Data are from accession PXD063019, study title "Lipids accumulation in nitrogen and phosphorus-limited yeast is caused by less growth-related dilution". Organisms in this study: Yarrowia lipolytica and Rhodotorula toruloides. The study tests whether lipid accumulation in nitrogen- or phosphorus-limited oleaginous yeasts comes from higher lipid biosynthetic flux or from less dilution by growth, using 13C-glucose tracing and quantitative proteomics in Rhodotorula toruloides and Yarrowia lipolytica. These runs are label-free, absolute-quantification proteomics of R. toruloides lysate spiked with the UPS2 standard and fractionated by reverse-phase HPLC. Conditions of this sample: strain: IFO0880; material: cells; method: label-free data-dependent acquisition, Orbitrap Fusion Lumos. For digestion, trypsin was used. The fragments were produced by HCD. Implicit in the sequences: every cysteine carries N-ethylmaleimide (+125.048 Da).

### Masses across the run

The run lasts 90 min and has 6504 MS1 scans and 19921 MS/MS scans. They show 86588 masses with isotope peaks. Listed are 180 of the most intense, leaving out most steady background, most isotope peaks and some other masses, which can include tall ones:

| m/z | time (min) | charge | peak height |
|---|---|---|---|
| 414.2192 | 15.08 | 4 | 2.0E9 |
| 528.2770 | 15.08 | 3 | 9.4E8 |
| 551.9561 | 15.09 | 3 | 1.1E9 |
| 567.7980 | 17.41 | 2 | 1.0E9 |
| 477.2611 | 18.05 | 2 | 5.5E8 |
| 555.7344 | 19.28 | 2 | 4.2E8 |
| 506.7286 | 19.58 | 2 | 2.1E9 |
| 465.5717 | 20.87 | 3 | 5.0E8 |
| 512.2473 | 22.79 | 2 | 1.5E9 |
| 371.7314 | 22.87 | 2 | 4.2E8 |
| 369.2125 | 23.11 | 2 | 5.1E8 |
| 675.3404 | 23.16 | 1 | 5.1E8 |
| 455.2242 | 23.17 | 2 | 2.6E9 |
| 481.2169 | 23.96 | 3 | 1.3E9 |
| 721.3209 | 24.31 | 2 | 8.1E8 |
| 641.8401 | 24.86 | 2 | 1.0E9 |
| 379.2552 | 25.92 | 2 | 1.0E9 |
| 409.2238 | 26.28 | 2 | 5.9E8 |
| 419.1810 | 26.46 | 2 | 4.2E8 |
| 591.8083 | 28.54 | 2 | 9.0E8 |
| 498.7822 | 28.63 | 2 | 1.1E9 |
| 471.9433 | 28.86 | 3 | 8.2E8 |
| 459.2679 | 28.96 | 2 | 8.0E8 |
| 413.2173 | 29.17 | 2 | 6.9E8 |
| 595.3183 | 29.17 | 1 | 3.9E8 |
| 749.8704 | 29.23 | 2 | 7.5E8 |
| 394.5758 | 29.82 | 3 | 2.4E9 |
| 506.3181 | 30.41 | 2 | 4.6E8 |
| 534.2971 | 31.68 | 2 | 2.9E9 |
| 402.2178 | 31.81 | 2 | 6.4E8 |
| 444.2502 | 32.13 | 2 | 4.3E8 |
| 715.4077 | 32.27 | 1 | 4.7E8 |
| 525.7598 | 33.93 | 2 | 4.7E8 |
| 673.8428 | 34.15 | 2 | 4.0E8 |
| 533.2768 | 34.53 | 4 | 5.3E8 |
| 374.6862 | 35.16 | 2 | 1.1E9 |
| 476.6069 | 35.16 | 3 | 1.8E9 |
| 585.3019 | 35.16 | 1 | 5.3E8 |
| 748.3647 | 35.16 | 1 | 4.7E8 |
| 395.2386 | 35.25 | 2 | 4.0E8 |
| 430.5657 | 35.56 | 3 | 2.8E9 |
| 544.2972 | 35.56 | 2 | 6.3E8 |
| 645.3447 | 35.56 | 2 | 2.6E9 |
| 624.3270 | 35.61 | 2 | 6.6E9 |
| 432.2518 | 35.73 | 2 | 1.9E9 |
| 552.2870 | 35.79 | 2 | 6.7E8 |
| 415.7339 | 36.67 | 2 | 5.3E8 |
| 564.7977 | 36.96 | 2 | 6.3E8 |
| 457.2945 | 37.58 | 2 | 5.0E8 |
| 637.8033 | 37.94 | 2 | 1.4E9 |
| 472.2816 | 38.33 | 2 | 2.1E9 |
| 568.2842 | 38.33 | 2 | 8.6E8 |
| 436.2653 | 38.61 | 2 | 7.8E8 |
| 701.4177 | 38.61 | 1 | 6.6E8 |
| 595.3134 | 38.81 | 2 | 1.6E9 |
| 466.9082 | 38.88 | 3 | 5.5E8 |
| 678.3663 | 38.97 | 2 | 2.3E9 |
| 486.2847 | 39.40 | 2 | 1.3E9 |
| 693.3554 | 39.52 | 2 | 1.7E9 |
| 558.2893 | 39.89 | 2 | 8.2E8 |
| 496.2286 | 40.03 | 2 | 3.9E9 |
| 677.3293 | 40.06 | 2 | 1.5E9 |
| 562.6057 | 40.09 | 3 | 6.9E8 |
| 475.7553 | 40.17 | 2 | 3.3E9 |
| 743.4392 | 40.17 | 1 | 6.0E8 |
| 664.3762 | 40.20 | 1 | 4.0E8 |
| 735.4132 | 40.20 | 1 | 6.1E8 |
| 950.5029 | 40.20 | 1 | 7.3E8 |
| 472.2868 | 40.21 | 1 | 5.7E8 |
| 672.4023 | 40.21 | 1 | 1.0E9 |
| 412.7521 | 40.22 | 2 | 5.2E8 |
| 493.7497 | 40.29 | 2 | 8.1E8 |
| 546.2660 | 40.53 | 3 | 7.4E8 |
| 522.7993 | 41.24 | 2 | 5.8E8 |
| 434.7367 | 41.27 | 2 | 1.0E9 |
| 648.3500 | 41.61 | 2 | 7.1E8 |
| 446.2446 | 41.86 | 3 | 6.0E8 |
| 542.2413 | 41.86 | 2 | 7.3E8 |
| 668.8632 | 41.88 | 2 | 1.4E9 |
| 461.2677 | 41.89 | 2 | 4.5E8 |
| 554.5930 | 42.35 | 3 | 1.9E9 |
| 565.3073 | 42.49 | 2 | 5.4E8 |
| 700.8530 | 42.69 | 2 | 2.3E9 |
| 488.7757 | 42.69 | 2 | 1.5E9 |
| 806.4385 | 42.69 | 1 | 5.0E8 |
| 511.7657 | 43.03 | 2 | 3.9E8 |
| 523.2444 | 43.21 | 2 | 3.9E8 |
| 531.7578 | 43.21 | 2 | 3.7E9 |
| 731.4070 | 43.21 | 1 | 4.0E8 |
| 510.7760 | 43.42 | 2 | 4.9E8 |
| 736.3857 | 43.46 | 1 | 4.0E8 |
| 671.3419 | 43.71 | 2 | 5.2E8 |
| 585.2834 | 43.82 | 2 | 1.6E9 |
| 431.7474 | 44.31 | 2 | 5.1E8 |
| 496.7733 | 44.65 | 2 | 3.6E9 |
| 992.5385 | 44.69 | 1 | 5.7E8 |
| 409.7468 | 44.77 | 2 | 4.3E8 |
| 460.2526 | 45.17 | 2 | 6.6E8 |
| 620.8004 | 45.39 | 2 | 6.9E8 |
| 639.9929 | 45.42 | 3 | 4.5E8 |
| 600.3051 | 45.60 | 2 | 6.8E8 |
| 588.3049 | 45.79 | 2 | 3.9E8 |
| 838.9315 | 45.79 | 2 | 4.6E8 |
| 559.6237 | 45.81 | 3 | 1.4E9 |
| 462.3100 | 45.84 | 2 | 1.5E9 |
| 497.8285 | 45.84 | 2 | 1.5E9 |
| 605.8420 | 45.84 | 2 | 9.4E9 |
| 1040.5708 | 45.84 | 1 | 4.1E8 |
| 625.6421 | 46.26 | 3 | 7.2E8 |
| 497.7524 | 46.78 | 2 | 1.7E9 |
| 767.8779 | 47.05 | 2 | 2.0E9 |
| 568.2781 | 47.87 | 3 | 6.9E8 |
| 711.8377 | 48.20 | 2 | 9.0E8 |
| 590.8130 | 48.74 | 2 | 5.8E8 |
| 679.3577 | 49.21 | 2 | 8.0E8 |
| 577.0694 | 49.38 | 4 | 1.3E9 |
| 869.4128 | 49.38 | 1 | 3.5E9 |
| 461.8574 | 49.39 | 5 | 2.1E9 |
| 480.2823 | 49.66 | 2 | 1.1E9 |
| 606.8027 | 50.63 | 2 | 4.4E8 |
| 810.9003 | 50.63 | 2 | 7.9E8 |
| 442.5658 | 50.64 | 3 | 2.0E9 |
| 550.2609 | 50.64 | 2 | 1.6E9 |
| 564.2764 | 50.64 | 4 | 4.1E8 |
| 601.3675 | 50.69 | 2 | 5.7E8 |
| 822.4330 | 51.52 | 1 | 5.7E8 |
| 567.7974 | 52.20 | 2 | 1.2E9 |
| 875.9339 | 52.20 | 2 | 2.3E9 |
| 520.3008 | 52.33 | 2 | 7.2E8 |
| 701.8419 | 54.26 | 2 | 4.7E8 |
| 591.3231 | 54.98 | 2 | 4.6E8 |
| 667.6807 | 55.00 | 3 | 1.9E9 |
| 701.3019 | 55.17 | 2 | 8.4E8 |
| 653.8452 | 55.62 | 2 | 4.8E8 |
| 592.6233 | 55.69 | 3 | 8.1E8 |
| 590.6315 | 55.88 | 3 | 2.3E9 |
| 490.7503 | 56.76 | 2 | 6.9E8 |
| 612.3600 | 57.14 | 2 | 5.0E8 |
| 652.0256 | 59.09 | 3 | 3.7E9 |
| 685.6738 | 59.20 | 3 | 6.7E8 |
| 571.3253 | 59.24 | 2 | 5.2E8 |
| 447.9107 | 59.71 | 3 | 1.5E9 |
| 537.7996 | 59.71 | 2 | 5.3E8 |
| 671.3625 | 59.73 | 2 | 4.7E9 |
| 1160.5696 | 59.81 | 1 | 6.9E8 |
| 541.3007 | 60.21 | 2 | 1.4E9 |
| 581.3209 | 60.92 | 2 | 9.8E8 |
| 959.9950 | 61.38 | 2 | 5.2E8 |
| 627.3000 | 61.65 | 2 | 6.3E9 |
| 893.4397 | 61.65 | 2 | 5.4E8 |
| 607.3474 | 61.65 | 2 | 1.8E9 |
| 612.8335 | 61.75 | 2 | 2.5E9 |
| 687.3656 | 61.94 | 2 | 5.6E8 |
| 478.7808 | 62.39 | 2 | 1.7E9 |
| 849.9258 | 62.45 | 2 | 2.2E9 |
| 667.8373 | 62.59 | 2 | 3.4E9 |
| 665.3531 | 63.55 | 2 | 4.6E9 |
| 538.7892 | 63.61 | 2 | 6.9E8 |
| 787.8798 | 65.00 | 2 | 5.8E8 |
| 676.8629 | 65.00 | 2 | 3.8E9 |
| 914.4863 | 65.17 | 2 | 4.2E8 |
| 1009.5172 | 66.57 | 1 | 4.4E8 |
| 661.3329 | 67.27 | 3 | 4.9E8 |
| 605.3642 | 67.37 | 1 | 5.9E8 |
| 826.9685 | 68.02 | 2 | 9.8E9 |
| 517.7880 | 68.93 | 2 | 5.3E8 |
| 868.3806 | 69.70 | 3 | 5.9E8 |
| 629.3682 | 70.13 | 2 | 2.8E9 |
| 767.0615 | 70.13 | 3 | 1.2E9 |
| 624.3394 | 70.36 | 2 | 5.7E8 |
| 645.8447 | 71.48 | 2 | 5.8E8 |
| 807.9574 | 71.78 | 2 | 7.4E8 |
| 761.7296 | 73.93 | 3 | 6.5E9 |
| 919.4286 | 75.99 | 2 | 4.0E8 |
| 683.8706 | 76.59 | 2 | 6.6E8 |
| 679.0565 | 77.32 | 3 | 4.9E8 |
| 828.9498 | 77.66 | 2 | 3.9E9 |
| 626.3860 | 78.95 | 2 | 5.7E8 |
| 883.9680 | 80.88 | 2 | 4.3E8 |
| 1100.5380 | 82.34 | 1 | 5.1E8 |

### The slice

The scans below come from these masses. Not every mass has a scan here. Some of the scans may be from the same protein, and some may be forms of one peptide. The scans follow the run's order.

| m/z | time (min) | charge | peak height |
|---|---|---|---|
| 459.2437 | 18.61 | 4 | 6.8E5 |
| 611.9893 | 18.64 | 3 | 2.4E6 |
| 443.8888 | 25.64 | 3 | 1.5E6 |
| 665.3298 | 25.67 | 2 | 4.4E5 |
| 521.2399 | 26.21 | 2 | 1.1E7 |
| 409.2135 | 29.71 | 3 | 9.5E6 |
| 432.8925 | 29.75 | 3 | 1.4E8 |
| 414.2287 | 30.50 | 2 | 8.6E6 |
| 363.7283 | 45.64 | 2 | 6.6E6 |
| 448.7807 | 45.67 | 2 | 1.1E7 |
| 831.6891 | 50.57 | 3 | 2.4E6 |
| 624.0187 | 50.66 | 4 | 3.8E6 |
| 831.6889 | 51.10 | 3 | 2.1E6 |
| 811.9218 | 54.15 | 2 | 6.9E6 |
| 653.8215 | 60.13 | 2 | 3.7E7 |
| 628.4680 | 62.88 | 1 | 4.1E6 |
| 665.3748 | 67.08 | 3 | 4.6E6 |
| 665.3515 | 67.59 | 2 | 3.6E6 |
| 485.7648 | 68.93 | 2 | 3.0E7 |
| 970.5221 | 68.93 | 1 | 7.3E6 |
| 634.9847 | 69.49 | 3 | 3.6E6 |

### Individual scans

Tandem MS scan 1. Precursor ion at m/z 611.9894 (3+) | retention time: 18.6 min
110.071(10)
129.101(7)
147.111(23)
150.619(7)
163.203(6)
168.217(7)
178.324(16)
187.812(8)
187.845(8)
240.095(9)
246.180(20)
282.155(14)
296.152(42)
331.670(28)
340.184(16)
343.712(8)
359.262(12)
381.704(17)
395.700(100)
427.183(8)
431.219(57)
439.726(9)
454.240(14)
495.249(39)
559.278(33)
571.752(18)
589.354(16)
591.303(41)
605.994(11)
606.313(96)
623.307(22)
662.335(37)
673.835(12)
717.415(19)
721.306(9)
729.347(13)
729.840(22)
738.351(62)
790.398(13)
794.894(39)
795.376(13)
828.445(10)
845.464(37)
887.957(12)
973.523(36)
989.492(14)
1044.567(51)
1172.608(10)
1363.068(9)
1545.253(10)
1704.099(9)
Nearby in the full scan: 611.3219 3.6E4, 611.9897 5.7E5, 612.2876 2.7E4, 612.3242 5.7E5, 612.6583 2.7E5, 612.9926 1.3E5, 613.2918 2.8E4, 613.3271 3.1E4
Possible peptides:
#1 RPAEHAQAQQQTELVK | very strong
Source protein: FGENESH: predicted gene_9.344 protein (FGENESH: predicted gene_9.344, A0A0K3CKB7)
Peaks accounted for:
395.70 → b7++
606.31 → p-NH3+++
738.35 → b13++
431.22 → b8++
1044.57 → y9
296.15 → b5++
591.30 → b5
495.25 → b9++
794.89 → b14++
845.46 → y7
662.34 → b6
973.52 → y8
559.28 → b10++
331.67 → b6++
147.11 → y1
623.31 → b11++
729.84 → b13-NH3++
246.18 → y2
717.42 → y6
589.35 → y5
989.49 → b9
454.24 → b4
729.35 → b13-H2O++
790.40 → b7
359.26 → y3
673.84 → b12++
605.99 → p-H2O+++
110.07 → imm H
1172.61 → y10
828.45 → y7-NH3
129.10 → y1-H2O

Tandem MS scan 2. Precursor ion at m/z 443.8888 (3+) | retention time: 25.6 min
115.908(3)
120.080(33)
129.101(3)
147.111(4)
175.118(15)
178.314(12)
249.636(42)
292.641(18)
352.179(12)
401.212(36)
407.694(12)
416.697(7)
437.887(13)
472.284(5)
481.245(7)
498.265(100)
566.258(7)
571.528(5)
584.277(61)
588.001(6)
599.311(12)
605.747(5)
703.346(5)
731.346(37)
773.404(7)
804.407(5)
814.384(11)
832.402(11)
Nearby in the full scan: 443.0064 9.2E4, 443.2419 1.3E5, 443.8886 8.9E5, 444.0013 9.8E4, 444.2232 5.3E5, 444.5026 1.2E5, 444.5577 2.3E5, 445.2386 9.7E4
Possible peptides:
#1 PRQSDFTPPER | very strong
Source protein: Galactokinase (AAT19DRAFT_13990, A0A2T0AAD8)
Peaks accounted for:
498.27 → y4
584.28 → b5
249.64 → y4++
731.35 → b6
401.21 → y3
120.08 → imm F
292.64 → b5++
175.12 → y1
437.89 → p-H2O+++
599.31 → y5
407.69 → b7-H2O++
814.38 → b7-H2O
416.70 → b7++
703.35 → a6

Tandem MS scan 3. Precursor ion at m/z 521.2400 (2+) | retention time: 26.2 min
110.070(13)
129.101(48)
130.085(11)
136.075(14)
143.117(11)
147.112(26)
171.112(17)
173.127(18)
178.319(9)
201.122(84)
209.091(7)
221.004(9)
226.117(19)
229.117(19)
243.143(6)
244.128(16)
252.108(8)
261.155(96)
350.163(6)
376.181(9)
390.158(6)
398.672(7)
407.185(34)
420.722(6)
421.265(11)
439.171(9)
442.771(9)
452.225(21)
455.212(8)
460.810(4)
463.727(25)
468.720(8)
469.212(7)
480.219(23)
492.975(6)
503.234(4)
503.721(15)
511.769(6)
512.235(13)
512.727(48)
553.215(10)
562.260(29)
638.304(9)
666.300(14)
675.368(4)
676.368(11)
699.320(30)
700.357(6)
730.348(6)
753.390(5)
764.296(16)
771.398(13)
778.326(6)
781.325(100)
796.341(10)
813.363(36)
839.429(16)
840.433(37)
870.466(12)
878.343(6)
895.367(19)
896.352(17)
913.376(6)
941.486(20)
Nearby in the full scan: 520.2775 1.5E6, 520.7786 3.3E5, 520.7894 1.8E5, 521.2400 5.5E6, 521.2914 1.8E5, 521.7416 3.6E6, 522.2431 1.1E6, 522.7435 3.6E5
Possible peptides:
#1 DLNHWDNK | very strong
Source protein: BY PROTMAP: gi|472584730|gb|EMS22316.1| ribonucleoside-diphosphate reductase subunit M2 [Rhodosporidium toruloides NP11] gi|647399163|emb|CDR43674.1| RHTO0S08e04280g1_1 [Rhodosporidium toruloides] (FGENESH: predicted gene_5.431, A0A0K3CET0)
Peaks accounted for:
781.33 → b6
261.16 → y2
201.12 → a2
129.10 → y1-H2O
512.73 → p-NH3++
813.36 → y6
407.19 → y6++
699.32 → y5
562.26 → y4
147.11 → y1
463.73 → y7++
480.22 → b4
452.23 → a4
229.12 → b2
895.37 → b7
244.13 → y2-NH3
764.30 → b6-NH3
666.30 → b5
110.07 → imm H
512.24 → p-H2O++
130.09 → y1-NH3
553.22 → internal-NHWD
796.34 → y6-NH3
439.17 → internal-HWD
638.30 → a5
376.18 → y3
455.21 → y7-NH3++
252.11 → internal-NH
398.67 → y6-NH3++
243.14 → y2-H2O
878.34 → b7-NH3
350.16 → y5++

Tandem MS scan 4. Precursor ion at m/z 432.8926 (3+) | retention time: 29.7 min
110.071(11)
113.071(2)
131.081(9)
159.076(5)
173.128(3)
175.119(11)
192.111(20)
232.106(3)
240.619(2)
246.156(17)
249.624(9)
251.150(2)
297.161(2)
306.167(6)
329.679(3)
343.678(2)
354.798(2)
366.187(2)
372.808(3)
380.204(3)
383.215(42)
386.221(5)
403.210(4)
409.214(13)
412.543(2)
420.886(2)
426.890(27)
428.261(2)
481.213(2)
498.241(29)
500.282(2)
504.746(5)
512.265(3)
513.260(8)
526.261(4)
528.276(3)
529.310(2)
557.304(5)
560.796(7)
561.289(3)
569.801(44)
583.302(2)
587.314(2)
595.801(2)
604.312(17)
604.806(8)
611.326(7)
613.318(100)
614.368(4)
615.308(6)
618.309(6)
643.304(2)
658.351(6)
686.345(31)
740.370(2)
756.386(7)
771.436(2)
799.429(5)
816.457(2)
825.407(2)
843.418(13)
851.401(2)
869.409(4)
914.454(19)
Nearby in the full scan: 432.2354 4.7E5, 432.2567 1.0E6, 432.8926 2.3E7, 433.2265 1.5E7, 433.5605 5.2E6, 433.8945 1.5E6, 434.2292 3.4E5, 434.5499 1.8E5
Possible peptides:
#1 ASLREELDHAR | very strong
Source protein: FGENESH: predicted gene_9.344 protein (FGENESH: predicted gene_9.344, A0A0K3CKB7)
Peaks accounted for:
613.32 → y10++
569.80 → y9++
383.22 → y3
686.35 → b6
498.24 → y4
426.89 → p-H2O+++
192.11 → y3++
914.45 → b8
604.31 → y10-H2O++
246.16 → y2
409.21 → y10+++
175.12 → y1
110.07 → imm H
131.08 → a2
249.62 → y4++
513.26 → y8++
604.81 → y10-NH3++
611.33 → y5
560.80 → y9-H2O++
658.35 → a6
306.17 → y5++
799.43 → b7
159.08 → b2
557.30 → b5
504.75 → y8-NH3++
869.41 → y7
526.26 → b9++
380.20 → y9+++
528.28 → internal-LREE
561.29 → y9-NH3++
240.62 → y4-H2O++
428.26 → b4
343.68 → b6++
529.31 → a5
740.37 → y6
366.19 → y3-NH3
481.21 → y4-NH3
297.16 → y5-H2O++
851.40 → y7-H2O
771.44 → a7

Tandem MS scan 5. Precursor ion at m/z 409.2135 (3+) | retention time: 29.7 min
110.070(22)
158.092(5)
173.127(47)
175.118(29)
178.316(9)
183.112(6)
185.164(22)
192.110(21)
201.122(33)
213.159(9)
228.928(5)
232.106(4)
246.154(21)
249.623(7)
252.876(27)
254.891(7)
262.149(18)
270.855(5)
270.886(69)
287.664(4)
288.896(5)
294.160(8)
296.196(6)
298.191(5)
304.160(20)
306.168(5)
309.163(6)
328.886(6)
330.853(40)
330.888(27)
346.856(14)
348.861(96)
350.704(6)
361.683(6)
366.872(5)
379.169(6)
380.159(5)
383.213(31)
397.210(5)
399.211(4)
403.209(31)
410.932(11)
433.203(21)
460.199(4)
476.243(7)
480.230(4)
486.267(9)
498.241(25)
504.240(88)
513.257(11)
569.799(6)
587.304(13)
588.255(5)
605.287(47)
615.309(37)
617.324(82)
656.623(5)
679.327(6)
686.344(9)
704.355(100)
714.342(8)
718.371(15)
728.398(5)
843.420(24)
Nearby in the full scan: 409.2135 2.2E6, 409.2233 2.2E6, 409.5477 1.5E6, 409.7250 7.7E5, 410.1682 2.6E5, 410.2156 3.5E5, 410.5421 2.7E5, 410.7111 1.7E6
Compared with scan 4, this peptide measures about 71.04 Da lighter. Shared peaks include scan 4's y2, y3, y3++, y4, y4++, y5++, y8++ and y9++. Shifted by that mass: that scan's b5 to 486.27 (b4 here), b6 to 615.31 (b5 here), b7 to 728.40 (b6 here), b8 to 843.42 (b7 here).
Possible peptides:
#1 SLREELDHAR | very strong
Source protein: FGENESH: predicted gene_9.344 protein (FGENESH: predicted gene_9.344, A0A0K3CKB7)
Peaks accounted for:
173.13 → a2
615.31 → b5
201.12 → b2
403.21 → p-H2O+++
383.21 → y3
175.12 → y1
498.24 → y4
843.42 → b7
110.07 → imm H
192.11 → y3++
246.15 → y2
513.26 → y8++
486.27 → b4
249.62 → y4++
569.80 → y9++
183.11 → b2-H2O
361.68 → y6-H2O++
728.40 → b6
158.09 → y1-NH3
306.17 → y5++
480.23 → y4-H2O

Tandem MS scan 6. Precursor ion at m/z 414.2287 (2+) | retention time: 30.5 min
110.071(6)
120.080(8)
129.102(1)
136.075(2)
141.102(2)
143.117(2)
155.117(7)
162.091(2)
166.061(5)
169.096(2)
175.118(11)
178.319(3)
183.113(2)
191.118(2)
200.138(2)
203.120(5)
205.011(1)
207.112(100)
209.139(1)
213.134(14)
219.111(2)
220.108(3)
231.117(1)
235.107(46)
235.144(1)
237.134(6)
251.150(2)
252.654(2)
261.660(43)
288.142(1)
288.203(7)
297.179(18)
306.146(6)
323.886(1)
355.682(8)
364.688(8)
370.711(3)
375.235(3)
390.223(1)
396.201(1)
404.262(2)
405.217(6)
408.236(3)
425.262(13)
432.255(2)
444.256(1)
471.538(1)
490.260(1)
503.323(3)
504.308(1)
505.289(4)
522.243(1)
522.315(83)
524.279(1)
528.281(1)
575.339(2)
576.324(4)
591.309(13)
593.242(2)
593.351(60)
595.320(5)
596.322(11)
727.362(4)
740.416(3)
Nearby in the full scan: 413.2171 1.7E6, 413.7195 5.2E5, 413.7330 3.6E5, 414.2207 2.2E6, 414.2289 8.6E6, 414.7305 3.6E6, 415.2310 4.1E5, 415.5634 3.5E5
Possible peptides:
#1 SFAPHLR | very strong
Source protein: Ubiquitin carboxyl-terminal hydrolase (FGENESH: predicted gene_4.117, A0A0K3CD58)
Peaks accounted for:
207.11 → a2
522.32 → y4
593.35 → y5
235.11 → b2
261.66 → y4++
297.18 → y5++
425.26 → y3
175.12 → y1
120.08 → imm F
288.20 → y2
306.15 → b3
110.07 → imm H
505.29 → y4-NH3
576.32 → y5-NH3
740.42 → y6
408.24 → y3-NH3
370.71 → y6++
141.10 → internal-AP-CO
191.12 → internal-FA-CO
251.15 → internal-HL
169.10 → internal-AP
219.11 → internal-FA
522.24 → b5-H2O

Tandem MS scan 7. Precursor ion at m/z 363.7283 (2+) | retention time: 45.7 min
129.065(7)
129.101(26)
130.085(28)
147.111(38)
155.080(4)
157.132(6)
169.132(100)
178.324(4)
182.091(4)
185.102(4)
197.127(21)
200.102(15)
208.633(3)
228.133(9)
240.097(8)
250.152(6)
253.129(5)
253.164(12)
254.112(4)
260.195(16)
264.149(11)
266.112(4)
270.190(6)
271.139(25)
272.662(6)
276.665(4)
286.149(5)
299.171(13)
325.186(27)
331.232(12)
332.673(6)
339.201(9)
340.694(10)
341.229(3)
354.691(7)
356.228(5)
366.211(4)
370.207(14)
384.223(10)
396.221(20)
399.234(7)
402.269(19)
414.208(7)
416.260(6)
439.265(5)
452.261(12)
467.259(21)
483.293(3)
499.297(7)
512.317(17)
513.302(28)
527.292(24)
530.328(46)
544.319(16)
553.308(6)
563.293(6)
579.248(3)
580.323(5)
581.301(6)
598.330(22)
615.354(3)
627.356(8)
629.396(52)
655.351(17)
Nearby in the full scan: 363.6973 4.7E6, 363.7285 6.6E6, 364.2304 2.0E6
Possible peptides:
#1 PVQAAIK | very strong
Source protein: FGENESH: predicted gene_9.344 protein (FGENESH: predicted gene_9.344, A0A0K3CKB7)
Peaks accounted for:
169.13 → a2
629.40 → y6
530.33 → y5
147.11 → y1
130.09 → y1-NH3
513.30 → y5-NH3
325.19 → b3
129.10 → y1-H2O
271.14 → internal-QAA
467.26 → b5
197.13 → b2
396.22 → b4
402.27 → y4
260.20 → y2
200.10 → internal-QA
370.21 → internal-VQAA
299.17 → internal-VQA
331.23 → y3
384.22 → internal-QAAI
228.13 → internal-VQ
439.27 → a5

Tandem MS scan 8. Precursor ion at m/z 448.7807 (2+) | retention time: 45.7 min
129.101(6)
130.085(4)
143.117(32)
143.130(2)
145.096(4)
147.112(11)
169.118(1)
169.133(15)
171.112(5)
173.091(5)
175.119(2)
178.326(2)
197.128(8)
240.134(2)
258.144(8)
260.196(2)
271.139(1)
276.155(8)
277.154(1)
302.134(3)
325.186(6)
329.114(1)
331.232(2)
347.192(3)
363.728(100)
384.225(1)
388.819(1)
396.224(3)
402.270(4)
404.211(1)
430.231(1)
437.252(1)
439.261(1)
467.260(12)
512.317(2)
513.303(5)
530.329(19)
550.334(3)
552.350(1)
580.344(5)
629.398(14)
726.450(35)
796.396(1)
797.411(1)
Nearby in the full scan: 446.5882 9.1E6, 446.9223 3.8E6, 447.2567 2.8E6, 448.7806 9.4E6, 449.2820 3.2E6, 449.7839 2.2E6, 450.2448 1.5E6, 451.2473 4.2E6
Against scan 7, the neutral mass is about 170.10 Da heavier. Recurring here: scan 7's y1, y2, y3, y4, y5 and y6.
Possible peptides:
#1 GLPVQAAIK | very strong
Source protein: FGENESH: predicted gene_9.344 protein (FGENESH: predicted gene_9.344, A0A0K3CKB7)
Peaks accounted for:
363.73 → y7++
726.45 → y7
143.12 → a2
530.33 → y5
169.13 → internal-PV-CO
629.40 → y6
467.26 → internal-PVQAA
147.11 → y1
197.13 → internal-PV
325.19 → internal-PVQ
129.10 → y1-H2O
171.11 → b2
580.34 → internal-PVQAAI
513.30 → y5-NH3
130.09 → y1-NH3
402.27 → y4
396.22 → internal-PVQA
260.20 → y2
331.23 → y3
384.23 → internal-QAAI
271.14 → internal-QAA

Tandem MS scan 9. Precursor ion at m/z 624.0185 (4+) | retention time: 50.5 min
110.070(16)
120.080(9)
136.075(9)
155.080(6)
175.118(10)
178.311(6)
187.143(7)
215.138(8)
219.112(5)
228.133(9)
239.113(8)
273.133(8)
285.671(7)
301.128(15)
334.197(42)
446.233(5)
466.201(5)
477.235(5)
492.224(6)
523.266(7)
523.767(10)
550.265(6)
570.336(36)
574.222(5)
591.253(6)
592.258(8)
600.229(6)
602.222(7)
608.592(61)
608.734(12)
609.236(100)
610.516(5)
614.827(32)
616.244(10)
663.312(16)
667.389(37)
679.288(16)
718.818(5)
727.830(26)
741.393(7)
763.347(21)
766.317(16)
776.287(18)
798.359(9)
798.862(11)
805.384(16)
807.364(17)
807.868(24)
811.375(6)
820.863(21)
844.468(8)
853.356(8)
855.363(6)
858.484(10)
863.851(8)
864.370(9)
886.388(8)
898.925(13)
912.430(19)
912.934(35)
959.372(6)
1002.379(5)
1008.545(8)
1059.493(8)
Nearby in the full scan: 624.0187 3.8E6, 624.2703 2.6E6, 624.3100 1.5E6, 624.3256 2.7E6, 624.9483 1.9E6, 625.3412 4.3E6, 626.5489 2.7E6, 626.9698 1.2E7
Possible peptides:
#1 ARDDCFLLHGSNADSSSDSQDK | strong
Source protein: BY PROTMAP: gi|472587456|gb|EMS24952.1| cytochrome c oxidase copper chaperone [Rhodosporidium toruloides NP11] gi|647398504|emb|CDR42520.1| RHTO0S07e00342g1_1 [Rhodosporidium toruloides] (FGENESH: predicted gene_12.10, A0A0K3CJY1)
Peaks accounted for:
727.83 → b12++
820.86 → b14++
763.35 → b13++
110.07 → imm H
766.32 → y7
679.29 → y6
120.08 → imm F
864.37 → b15++
853.36 → y8
592.26 → y5
1059.49 → b8
855.36 → b15-H2O++
477.24 → y4
718.82 → b12-H2O++

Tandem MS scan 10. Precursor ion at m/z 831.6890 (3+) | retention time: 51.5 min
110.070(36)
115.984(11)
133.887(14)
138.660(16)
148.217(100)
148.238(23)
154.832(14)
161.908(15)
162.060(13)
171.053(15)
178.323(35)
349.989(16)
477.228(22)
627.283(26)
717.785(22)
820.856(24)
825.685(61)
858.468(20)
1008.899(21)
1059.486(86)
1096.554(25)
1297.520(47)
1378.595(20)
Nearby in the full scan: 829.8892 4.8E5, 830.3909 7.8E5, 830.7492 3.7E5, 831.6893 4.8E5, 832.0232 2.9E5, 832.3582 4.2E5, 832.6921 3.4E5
Same neutral mass as scan 9, at another charge. Shared peaks include scan 9's b8, b14++ and y4.
Possible peptides:
#1 ARDDCFLLHGSNADSSSDSQDK | weak
Source protein: BY PROTMAP: gi|472587456|gb|EMS24952.1| cytochrome c oxidase copper chaperone [Rhodosporidium toruloides NP11] gi|647398504|emb|CDR42520.1| RHTO0S07e00342g1_1 [Rhodosporidium toruloides] (FGENESH: predicted gene_12.10, A0A0K3CJY1), if the peptide is right
Peaks accounted for:
1059.49 → b8
825.69 → p-H2O+++
110.07 → imm H
627.28 → b10++
820.86 → b14++
717.79 → y14++
477.23 → y4

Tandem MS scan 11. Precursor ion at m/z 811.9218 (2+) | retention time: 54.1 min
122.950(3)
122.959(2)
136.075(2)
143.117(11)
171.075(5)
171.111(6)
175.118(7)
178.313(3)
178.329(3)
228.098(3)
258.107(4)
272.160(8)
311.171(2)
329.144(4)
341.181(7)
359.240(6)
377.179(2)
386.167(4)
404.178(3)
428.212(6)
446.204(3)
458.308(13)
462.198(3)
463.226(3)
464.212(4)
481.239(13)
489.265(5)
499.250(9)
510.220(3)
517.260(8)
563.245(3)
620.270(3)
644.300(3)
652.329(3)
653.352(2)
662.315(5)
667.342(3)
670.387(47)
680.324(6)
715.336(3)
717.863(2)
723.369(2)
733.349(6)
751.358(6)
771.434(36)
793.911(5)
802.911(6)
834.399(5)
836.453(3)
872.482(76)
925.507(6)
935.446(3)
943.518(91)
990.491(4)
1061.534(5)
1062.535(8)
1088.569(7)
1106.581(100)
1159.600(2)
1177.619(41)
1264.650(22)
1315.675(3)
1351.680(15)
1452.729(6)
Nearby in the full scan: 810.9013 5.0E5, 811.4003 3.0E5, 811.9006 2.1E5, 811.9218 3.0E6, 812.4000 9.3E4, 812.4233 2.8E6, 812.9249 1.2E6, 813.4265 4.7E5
Possible peptides:
#1 GITSSAYATTPDVAIR | very strong
Source protein: Ras guanine nucleotide exchange factor domain-containing protein (AAT19DRAFT_16535, A0A2T0A3M4)
Peaks accounted for:
1106.58 → y10
943.52 → y9
872.48 → y8
670.39 → y6
1177.62 → y11
771.43 → y7
1264.65 → y12
1351.68 → y13
458.31 → y4
143.12 → a2
499.25 → b6-H2O
517.26 → b6
272.16 → b3
175.12 → y1
1088.57 → y10-H2O
341.18 → b4-H2O
359.24 → y3
751.36 → b8
925.51 → y9-H2O
802.91 → p-H2O++
680.32 → b7
171.11 → b2
733.35 → b8-H2O
428.21 → b5-H2O
1452.73 → y14
834.40 → b9-H2O
662.32 → b7-H2O
489.27 → a6
652.33 → a7
935.45 → b10-H2O
667.34 → y13-H2O++
1159.60 → y11-H2O
723.37 → a8
136.08 → imm Y
717.86 → y14-H2O++

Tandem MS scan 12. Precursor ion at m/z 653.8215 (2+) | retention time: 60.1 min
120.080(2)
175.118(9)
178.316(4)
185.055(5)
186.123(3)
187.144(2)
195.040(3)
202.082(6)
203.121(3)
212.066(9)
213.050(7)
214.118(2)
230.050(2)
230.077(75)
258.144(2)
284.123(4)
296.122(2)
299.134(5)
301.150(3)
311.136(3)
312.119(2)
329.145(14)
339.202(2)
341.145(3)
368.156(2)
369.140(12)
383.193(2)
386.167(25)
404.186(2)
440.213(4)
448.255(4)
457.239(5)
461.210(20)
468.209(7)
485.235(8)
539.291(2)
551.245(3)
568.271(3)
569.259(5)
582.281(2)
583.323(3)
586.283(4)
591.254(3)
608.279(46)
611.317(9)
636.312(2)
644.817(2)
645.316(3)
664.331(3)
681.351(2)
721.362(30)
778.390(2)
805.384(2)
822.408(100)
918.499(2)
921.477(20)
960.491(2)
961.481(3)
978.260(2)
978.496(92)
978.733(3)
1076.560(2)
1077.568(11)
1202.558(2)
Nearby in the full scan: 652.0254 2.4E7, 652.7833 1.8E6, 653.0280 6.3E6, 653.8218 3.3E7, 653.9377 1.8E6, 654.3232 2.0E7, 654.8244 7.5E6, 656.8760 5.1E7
Possible peptides:
#1 DNVGVTIFGNDR | very strong
Source protein: ATP synthase subunit alpha (AAT19DRAFT_16359, A0A2T0A358)
Peaks accounted for:
822.41 → y7
978.50 → y9
230.08 → b2
608.28 → y5
721.36 → y6
386.17 → b4
921.48 → y8
461.21 → y4
329.15 → b3
369.14 → b4-NH3
1077.57 → y10
212.07 → b2-H2O
175.12 → y1
485.24 → b5
213.05 → b2-NH3
468.21 → b5-NH3
202.08 → a2
457.24 → a5
569.26 → b6-NH3
586.28 → b6
301.15 → a3
645.32 → p-H2O++ M+1
591.25 → y5-NH3
311.14 → b3-H2O
186.12 → internal-NV-CO
961.48 → y9-NH3
568.27 → b6-H2O
960.49 → y9-H2O
644.82 → p-H2O++
404.19 → y3
681.35 → b7-H2O
805.38 → y7-NH3
258.14 → internal-GVT
312.12 → b3-NH3
368.16 → b4-H2O
539.29 → y10++
120.08 → imm F
214.12 → internal-NV

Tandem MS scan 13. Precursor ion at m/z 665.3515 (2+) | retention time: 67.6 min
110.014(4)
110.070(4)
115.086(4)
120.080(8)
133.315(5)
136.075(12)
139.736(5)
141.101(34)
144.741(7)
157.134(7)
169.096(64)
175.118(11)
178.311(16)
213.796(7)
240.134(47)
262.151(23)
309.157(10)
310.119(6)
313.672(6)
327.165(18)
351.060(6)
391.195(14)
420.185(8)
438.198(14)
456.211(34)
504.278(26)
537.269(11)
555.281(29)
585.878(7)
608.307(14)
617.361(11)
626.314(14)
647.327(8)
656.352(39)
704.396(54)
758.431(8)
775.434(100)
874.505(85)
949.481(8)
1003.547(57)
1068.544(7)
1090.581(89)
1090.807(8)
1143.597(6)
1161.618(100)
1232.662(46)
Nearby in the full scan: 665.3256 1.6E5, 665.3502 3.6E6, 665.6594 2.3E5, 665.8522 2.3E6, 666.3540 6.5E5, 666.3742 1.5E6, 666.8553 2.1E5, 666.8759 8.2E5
Possible peptides:
#1 PAASEVASILESR | very strong
Source protein: ATP synthase subunit alpha (AAT19DRAFT_16359, A0A2T0A358)
Peaks accounted for:
775.43 → y7
1161.62 → y11
1090.58 → y10
874.51 → y8
169.10 → b2
1003.55 → y9
704.40 → y6
240.13 → b3
1232.66 → y12
656.35 → p-H2O++
141.10 → a2
456.21 → b5
555.28 → b6
504.28 → y4
262.15 → y2
327.17 → b4
391.20 → y3
626.31 → b7
608.31 → b7-H2O
438.20 → b5-H2O
537.27 → b6-H2O
617.36 → y5
175.12 → y1
309.16 → b4-H2O
1068.54 → b11
1143.60 → y11-H2O

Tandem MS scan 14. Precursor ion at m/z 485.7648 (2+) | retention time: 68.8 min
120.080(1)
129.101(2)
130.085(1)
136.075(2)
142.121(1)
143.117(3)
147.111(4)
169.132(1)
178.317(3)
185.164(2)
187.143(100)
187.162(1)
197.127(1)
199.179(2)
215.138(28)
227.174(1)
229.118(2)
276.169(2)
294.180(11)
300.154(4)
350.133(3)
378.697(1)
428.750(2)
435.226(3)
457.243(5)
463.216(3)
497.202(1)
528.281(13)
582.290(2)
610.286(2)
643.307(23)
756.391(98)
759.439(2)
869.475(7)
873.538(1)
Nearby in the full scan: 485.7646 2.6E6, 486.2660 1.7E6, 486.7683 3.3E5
Possible peptides:
#1 TLLDAYFK | very strong
Source protein: Galactokinase (AAT19DRAFT_13990, A0A2T0AAD8)
Peaks accounted for:
187.14 → a2
756.39 → y6
215.14 → b2
643.31 → y5
528.28 → y4
294.18 → y2
869.48 → y7
457.24 → y3
300.15 → internal-LDA
147.11 → y1
463.22 → internal-LDAY
350.13 → internal-DAY
199.18 → internal-LL-CO
129.10 → y1-H2O
136.08 → imm Y
229.12 → internal-LD
276.17 → y2-H2O
497.20 → internal-DAYF
120.08 → imm F
197.13 → b2-H2O
227.17 → internal-LL
378.70 → y6++
130.09 → y1-NH3

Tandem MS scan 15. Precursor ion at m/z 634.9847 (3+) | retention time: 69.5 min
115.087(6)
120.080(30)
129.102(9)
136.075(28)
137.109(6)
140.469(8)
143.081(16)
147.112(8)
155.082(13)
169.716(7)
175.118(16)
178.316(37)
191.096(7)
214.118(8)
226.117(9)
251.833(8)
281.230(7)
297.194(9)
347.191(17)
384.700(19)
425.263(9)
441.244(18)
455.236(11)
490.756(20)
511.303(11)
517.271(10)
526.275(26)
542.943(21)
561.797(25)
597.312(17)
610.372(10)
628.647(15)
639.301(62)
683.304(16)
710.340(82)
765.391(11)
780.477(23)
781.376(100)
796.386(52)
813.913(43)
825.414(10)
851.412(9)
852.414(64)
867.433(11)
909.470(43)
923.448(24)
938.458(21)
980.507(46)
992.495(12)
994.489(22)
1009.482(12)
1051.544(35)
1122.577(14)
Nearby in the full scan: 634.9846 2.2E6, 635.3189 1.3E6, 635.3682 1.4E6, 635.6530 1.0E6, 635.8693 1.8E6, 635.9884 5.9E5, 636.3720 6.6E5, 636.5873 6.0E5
Possible peptides:
#1 SELSHELIAAAAAYEAQ(+0.98)K | very strong
Source protein: Phosphoglycerate mutase family protein (AAT19DRAFT_9949, A0A2T0A1F5)
Peaks accounted for:
781.38 → y7
710.34 → y6
852.41 → y8
639.30 → y5
796.39 → b7
980.51 → b9
909.47 → b8
1051.54 → b10
136.08 → imm Y
526.28 → b10++
561.80 → b11++
923.45 → y9
994.49 → y10
490.76 → b9++
597.31 → b12++
347.19 → y3
143.08 → internal-AA
683.30 → b6
1122.58 → b11
455.24 → b8++
517.27 → b10-H2O++
129.10 → y1-H2O
214.12 → internal-AAA
147.11 → y1
115.09 → internal-AA-CO

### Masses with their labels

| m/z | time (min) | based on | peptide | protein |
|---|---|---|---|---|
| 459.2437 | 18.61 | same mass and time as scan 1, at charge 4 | RPAEHAQAQQQTELVK | FGENESH: predicted gene_9.344 protein (A0A0K3CKB7) |
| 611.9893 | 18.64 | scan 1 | RPAEHAQAQQQTELVK | FGENESH: predicted gene_9.344 protein (A0A0K3CKB7) |
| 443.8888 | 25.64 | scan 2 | PRQSDFTPPER | Galactokinase (A0A2T0AAD8) |
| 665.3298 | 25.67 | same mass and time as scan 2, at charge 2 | PRQSDFTPPER | Galactokinase (A0A2T0AAD8) |
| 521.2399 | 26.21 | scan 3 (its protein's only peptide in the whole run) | DLNHWDNK | BY PROTMAP: gi|472584730|gb|EMS22316.1| ribonucleoside-diphosphate reductase subunit M2 [Rhodosporidium toruloides NP11] gi|647399163|emb|CDR43674.1| RHTO0S08e04280g1_1 [Rhodosporidium toruloides] (A0A0K3CET0) (rests on one peptide) |
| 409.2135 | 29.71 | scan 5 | SLREELDHAR | FGENESH: predicted gene_9.344 protein (A0A0K3CKB7) |
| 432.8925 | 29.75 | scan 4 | ASLREELDHAR | FGENESH: predicted gene_9.344 protein (A0A0K3CKB7) |
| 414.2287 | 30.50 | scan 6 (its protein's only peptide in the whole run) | SFAPHLR | Ubiquitin carboxyl-terminal hydrolase (A0A0K3CD58) (rests on one peptide) |
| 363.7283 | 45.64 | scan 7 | PVQAAIK | FGENESH: predicted gene_9.344 protein (A0A0K3CKB7) |
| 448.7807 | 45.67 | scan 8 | GLPVQAAIK | FGENESH: predicted gene_9.344 protein (A0A0K3CKB7) |
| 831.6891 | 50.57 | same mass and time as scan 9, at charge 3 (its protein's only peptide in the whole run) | ARDDCFLLHGSNADSSSDSQDK | BY PROTMAP: gi|472587456|gb|EMS24952.1| cytochrome c oxidase copper chaperone [Rhodosporidium toruloides NP11] gi|647398504|emb|CDR42520.1| RHTO0S07e00342g1_1 [Rhodosporidium toruloides] (A0A0K3CJY1) (rests on one peptide) |
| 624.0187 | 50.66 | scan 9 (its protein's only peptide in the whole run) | ARDDCFLLHGSNADSSSDSQDK | BY PROTMAP: gi|472587456|gb|EMS24952.1| cytochrome c oxidase copper chaperone [Rhodosporidium toruloides NP11] gi|647398504|emb|CDR42520.1| RHTO0S07e00342g1_1 [Rhodosporidium toruloides] (A0A0K3CJY1) (rests on one peptide) |
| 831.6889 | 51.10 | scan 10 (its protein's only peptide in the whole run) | ARDDCFLLHGSNADSSSDSQDK (uncertain) | BY PROTMAP: gi|472587456|gb|EMS24952.1| cytochrome c oxidase copper chaperone [Rhodosporidium toruloides NP11] gi|647398504|emb|CDR42520.1| RHTO0S07e00342g1_1 [Rhodosporidium toruloides] (A0A0K3CJY1), if the peptide is right (rests on one peptide) |
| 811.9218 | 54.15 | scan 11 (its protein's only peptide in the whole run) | GITSSAYATTPDVAIR | Ras guanine nucleotide exchange factor domain-containing protein (A0A2T0A3M4) (rests on one peptide) |
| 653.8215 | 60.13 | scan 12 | DNVGVTIFGNDR | ATP synthase subunit alpha (A0A2T0A358) |
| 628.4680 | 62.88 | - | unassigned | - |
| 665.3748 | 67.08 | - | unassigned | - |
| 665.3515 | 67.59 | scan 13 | PAASEVASILESR | ATP synthase subunit alpha (A0A2T0A358) |
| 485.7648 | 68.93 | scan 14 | TLLDAYFK | Galactokinase (A0A2T0AAD8) |
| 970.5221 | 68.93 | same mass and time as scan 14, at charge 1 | TLLDAYFK | Galactokinase (A0A2T0AAD8) |
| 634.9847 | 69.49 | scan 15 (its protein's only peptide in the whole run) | SELSHELIAAAAAYEAQ(+0.98)K | Phosphoglycerate mutase family protein (A0A2T0A1F5) (rests on one peptide) |

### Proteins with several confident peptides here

- Scans 1, 4, 5, 7 and 8: 5 peptides of FGENESH: predicted gene_9.344 protein (FGENESH: predicted gene_9.344, A0A0K3CKB7). These scans cover residues 598-608, 666-674 and 679-694 of its 741 residues.
- Scans 2 and 14: 2 peptides of Galactokinase (AAT19DRAFT_13990, A0A2T0AAD8). These scans cover residues 190-200 and 356-363 of its 648 residues.
- Scans 12 and 13: 2 peptides of ATP synthase subunit alpha (AAT19DRAFT_16359, A0A2T0A358). These scans cover residues 29-41 and 95-106 of its 535 residues.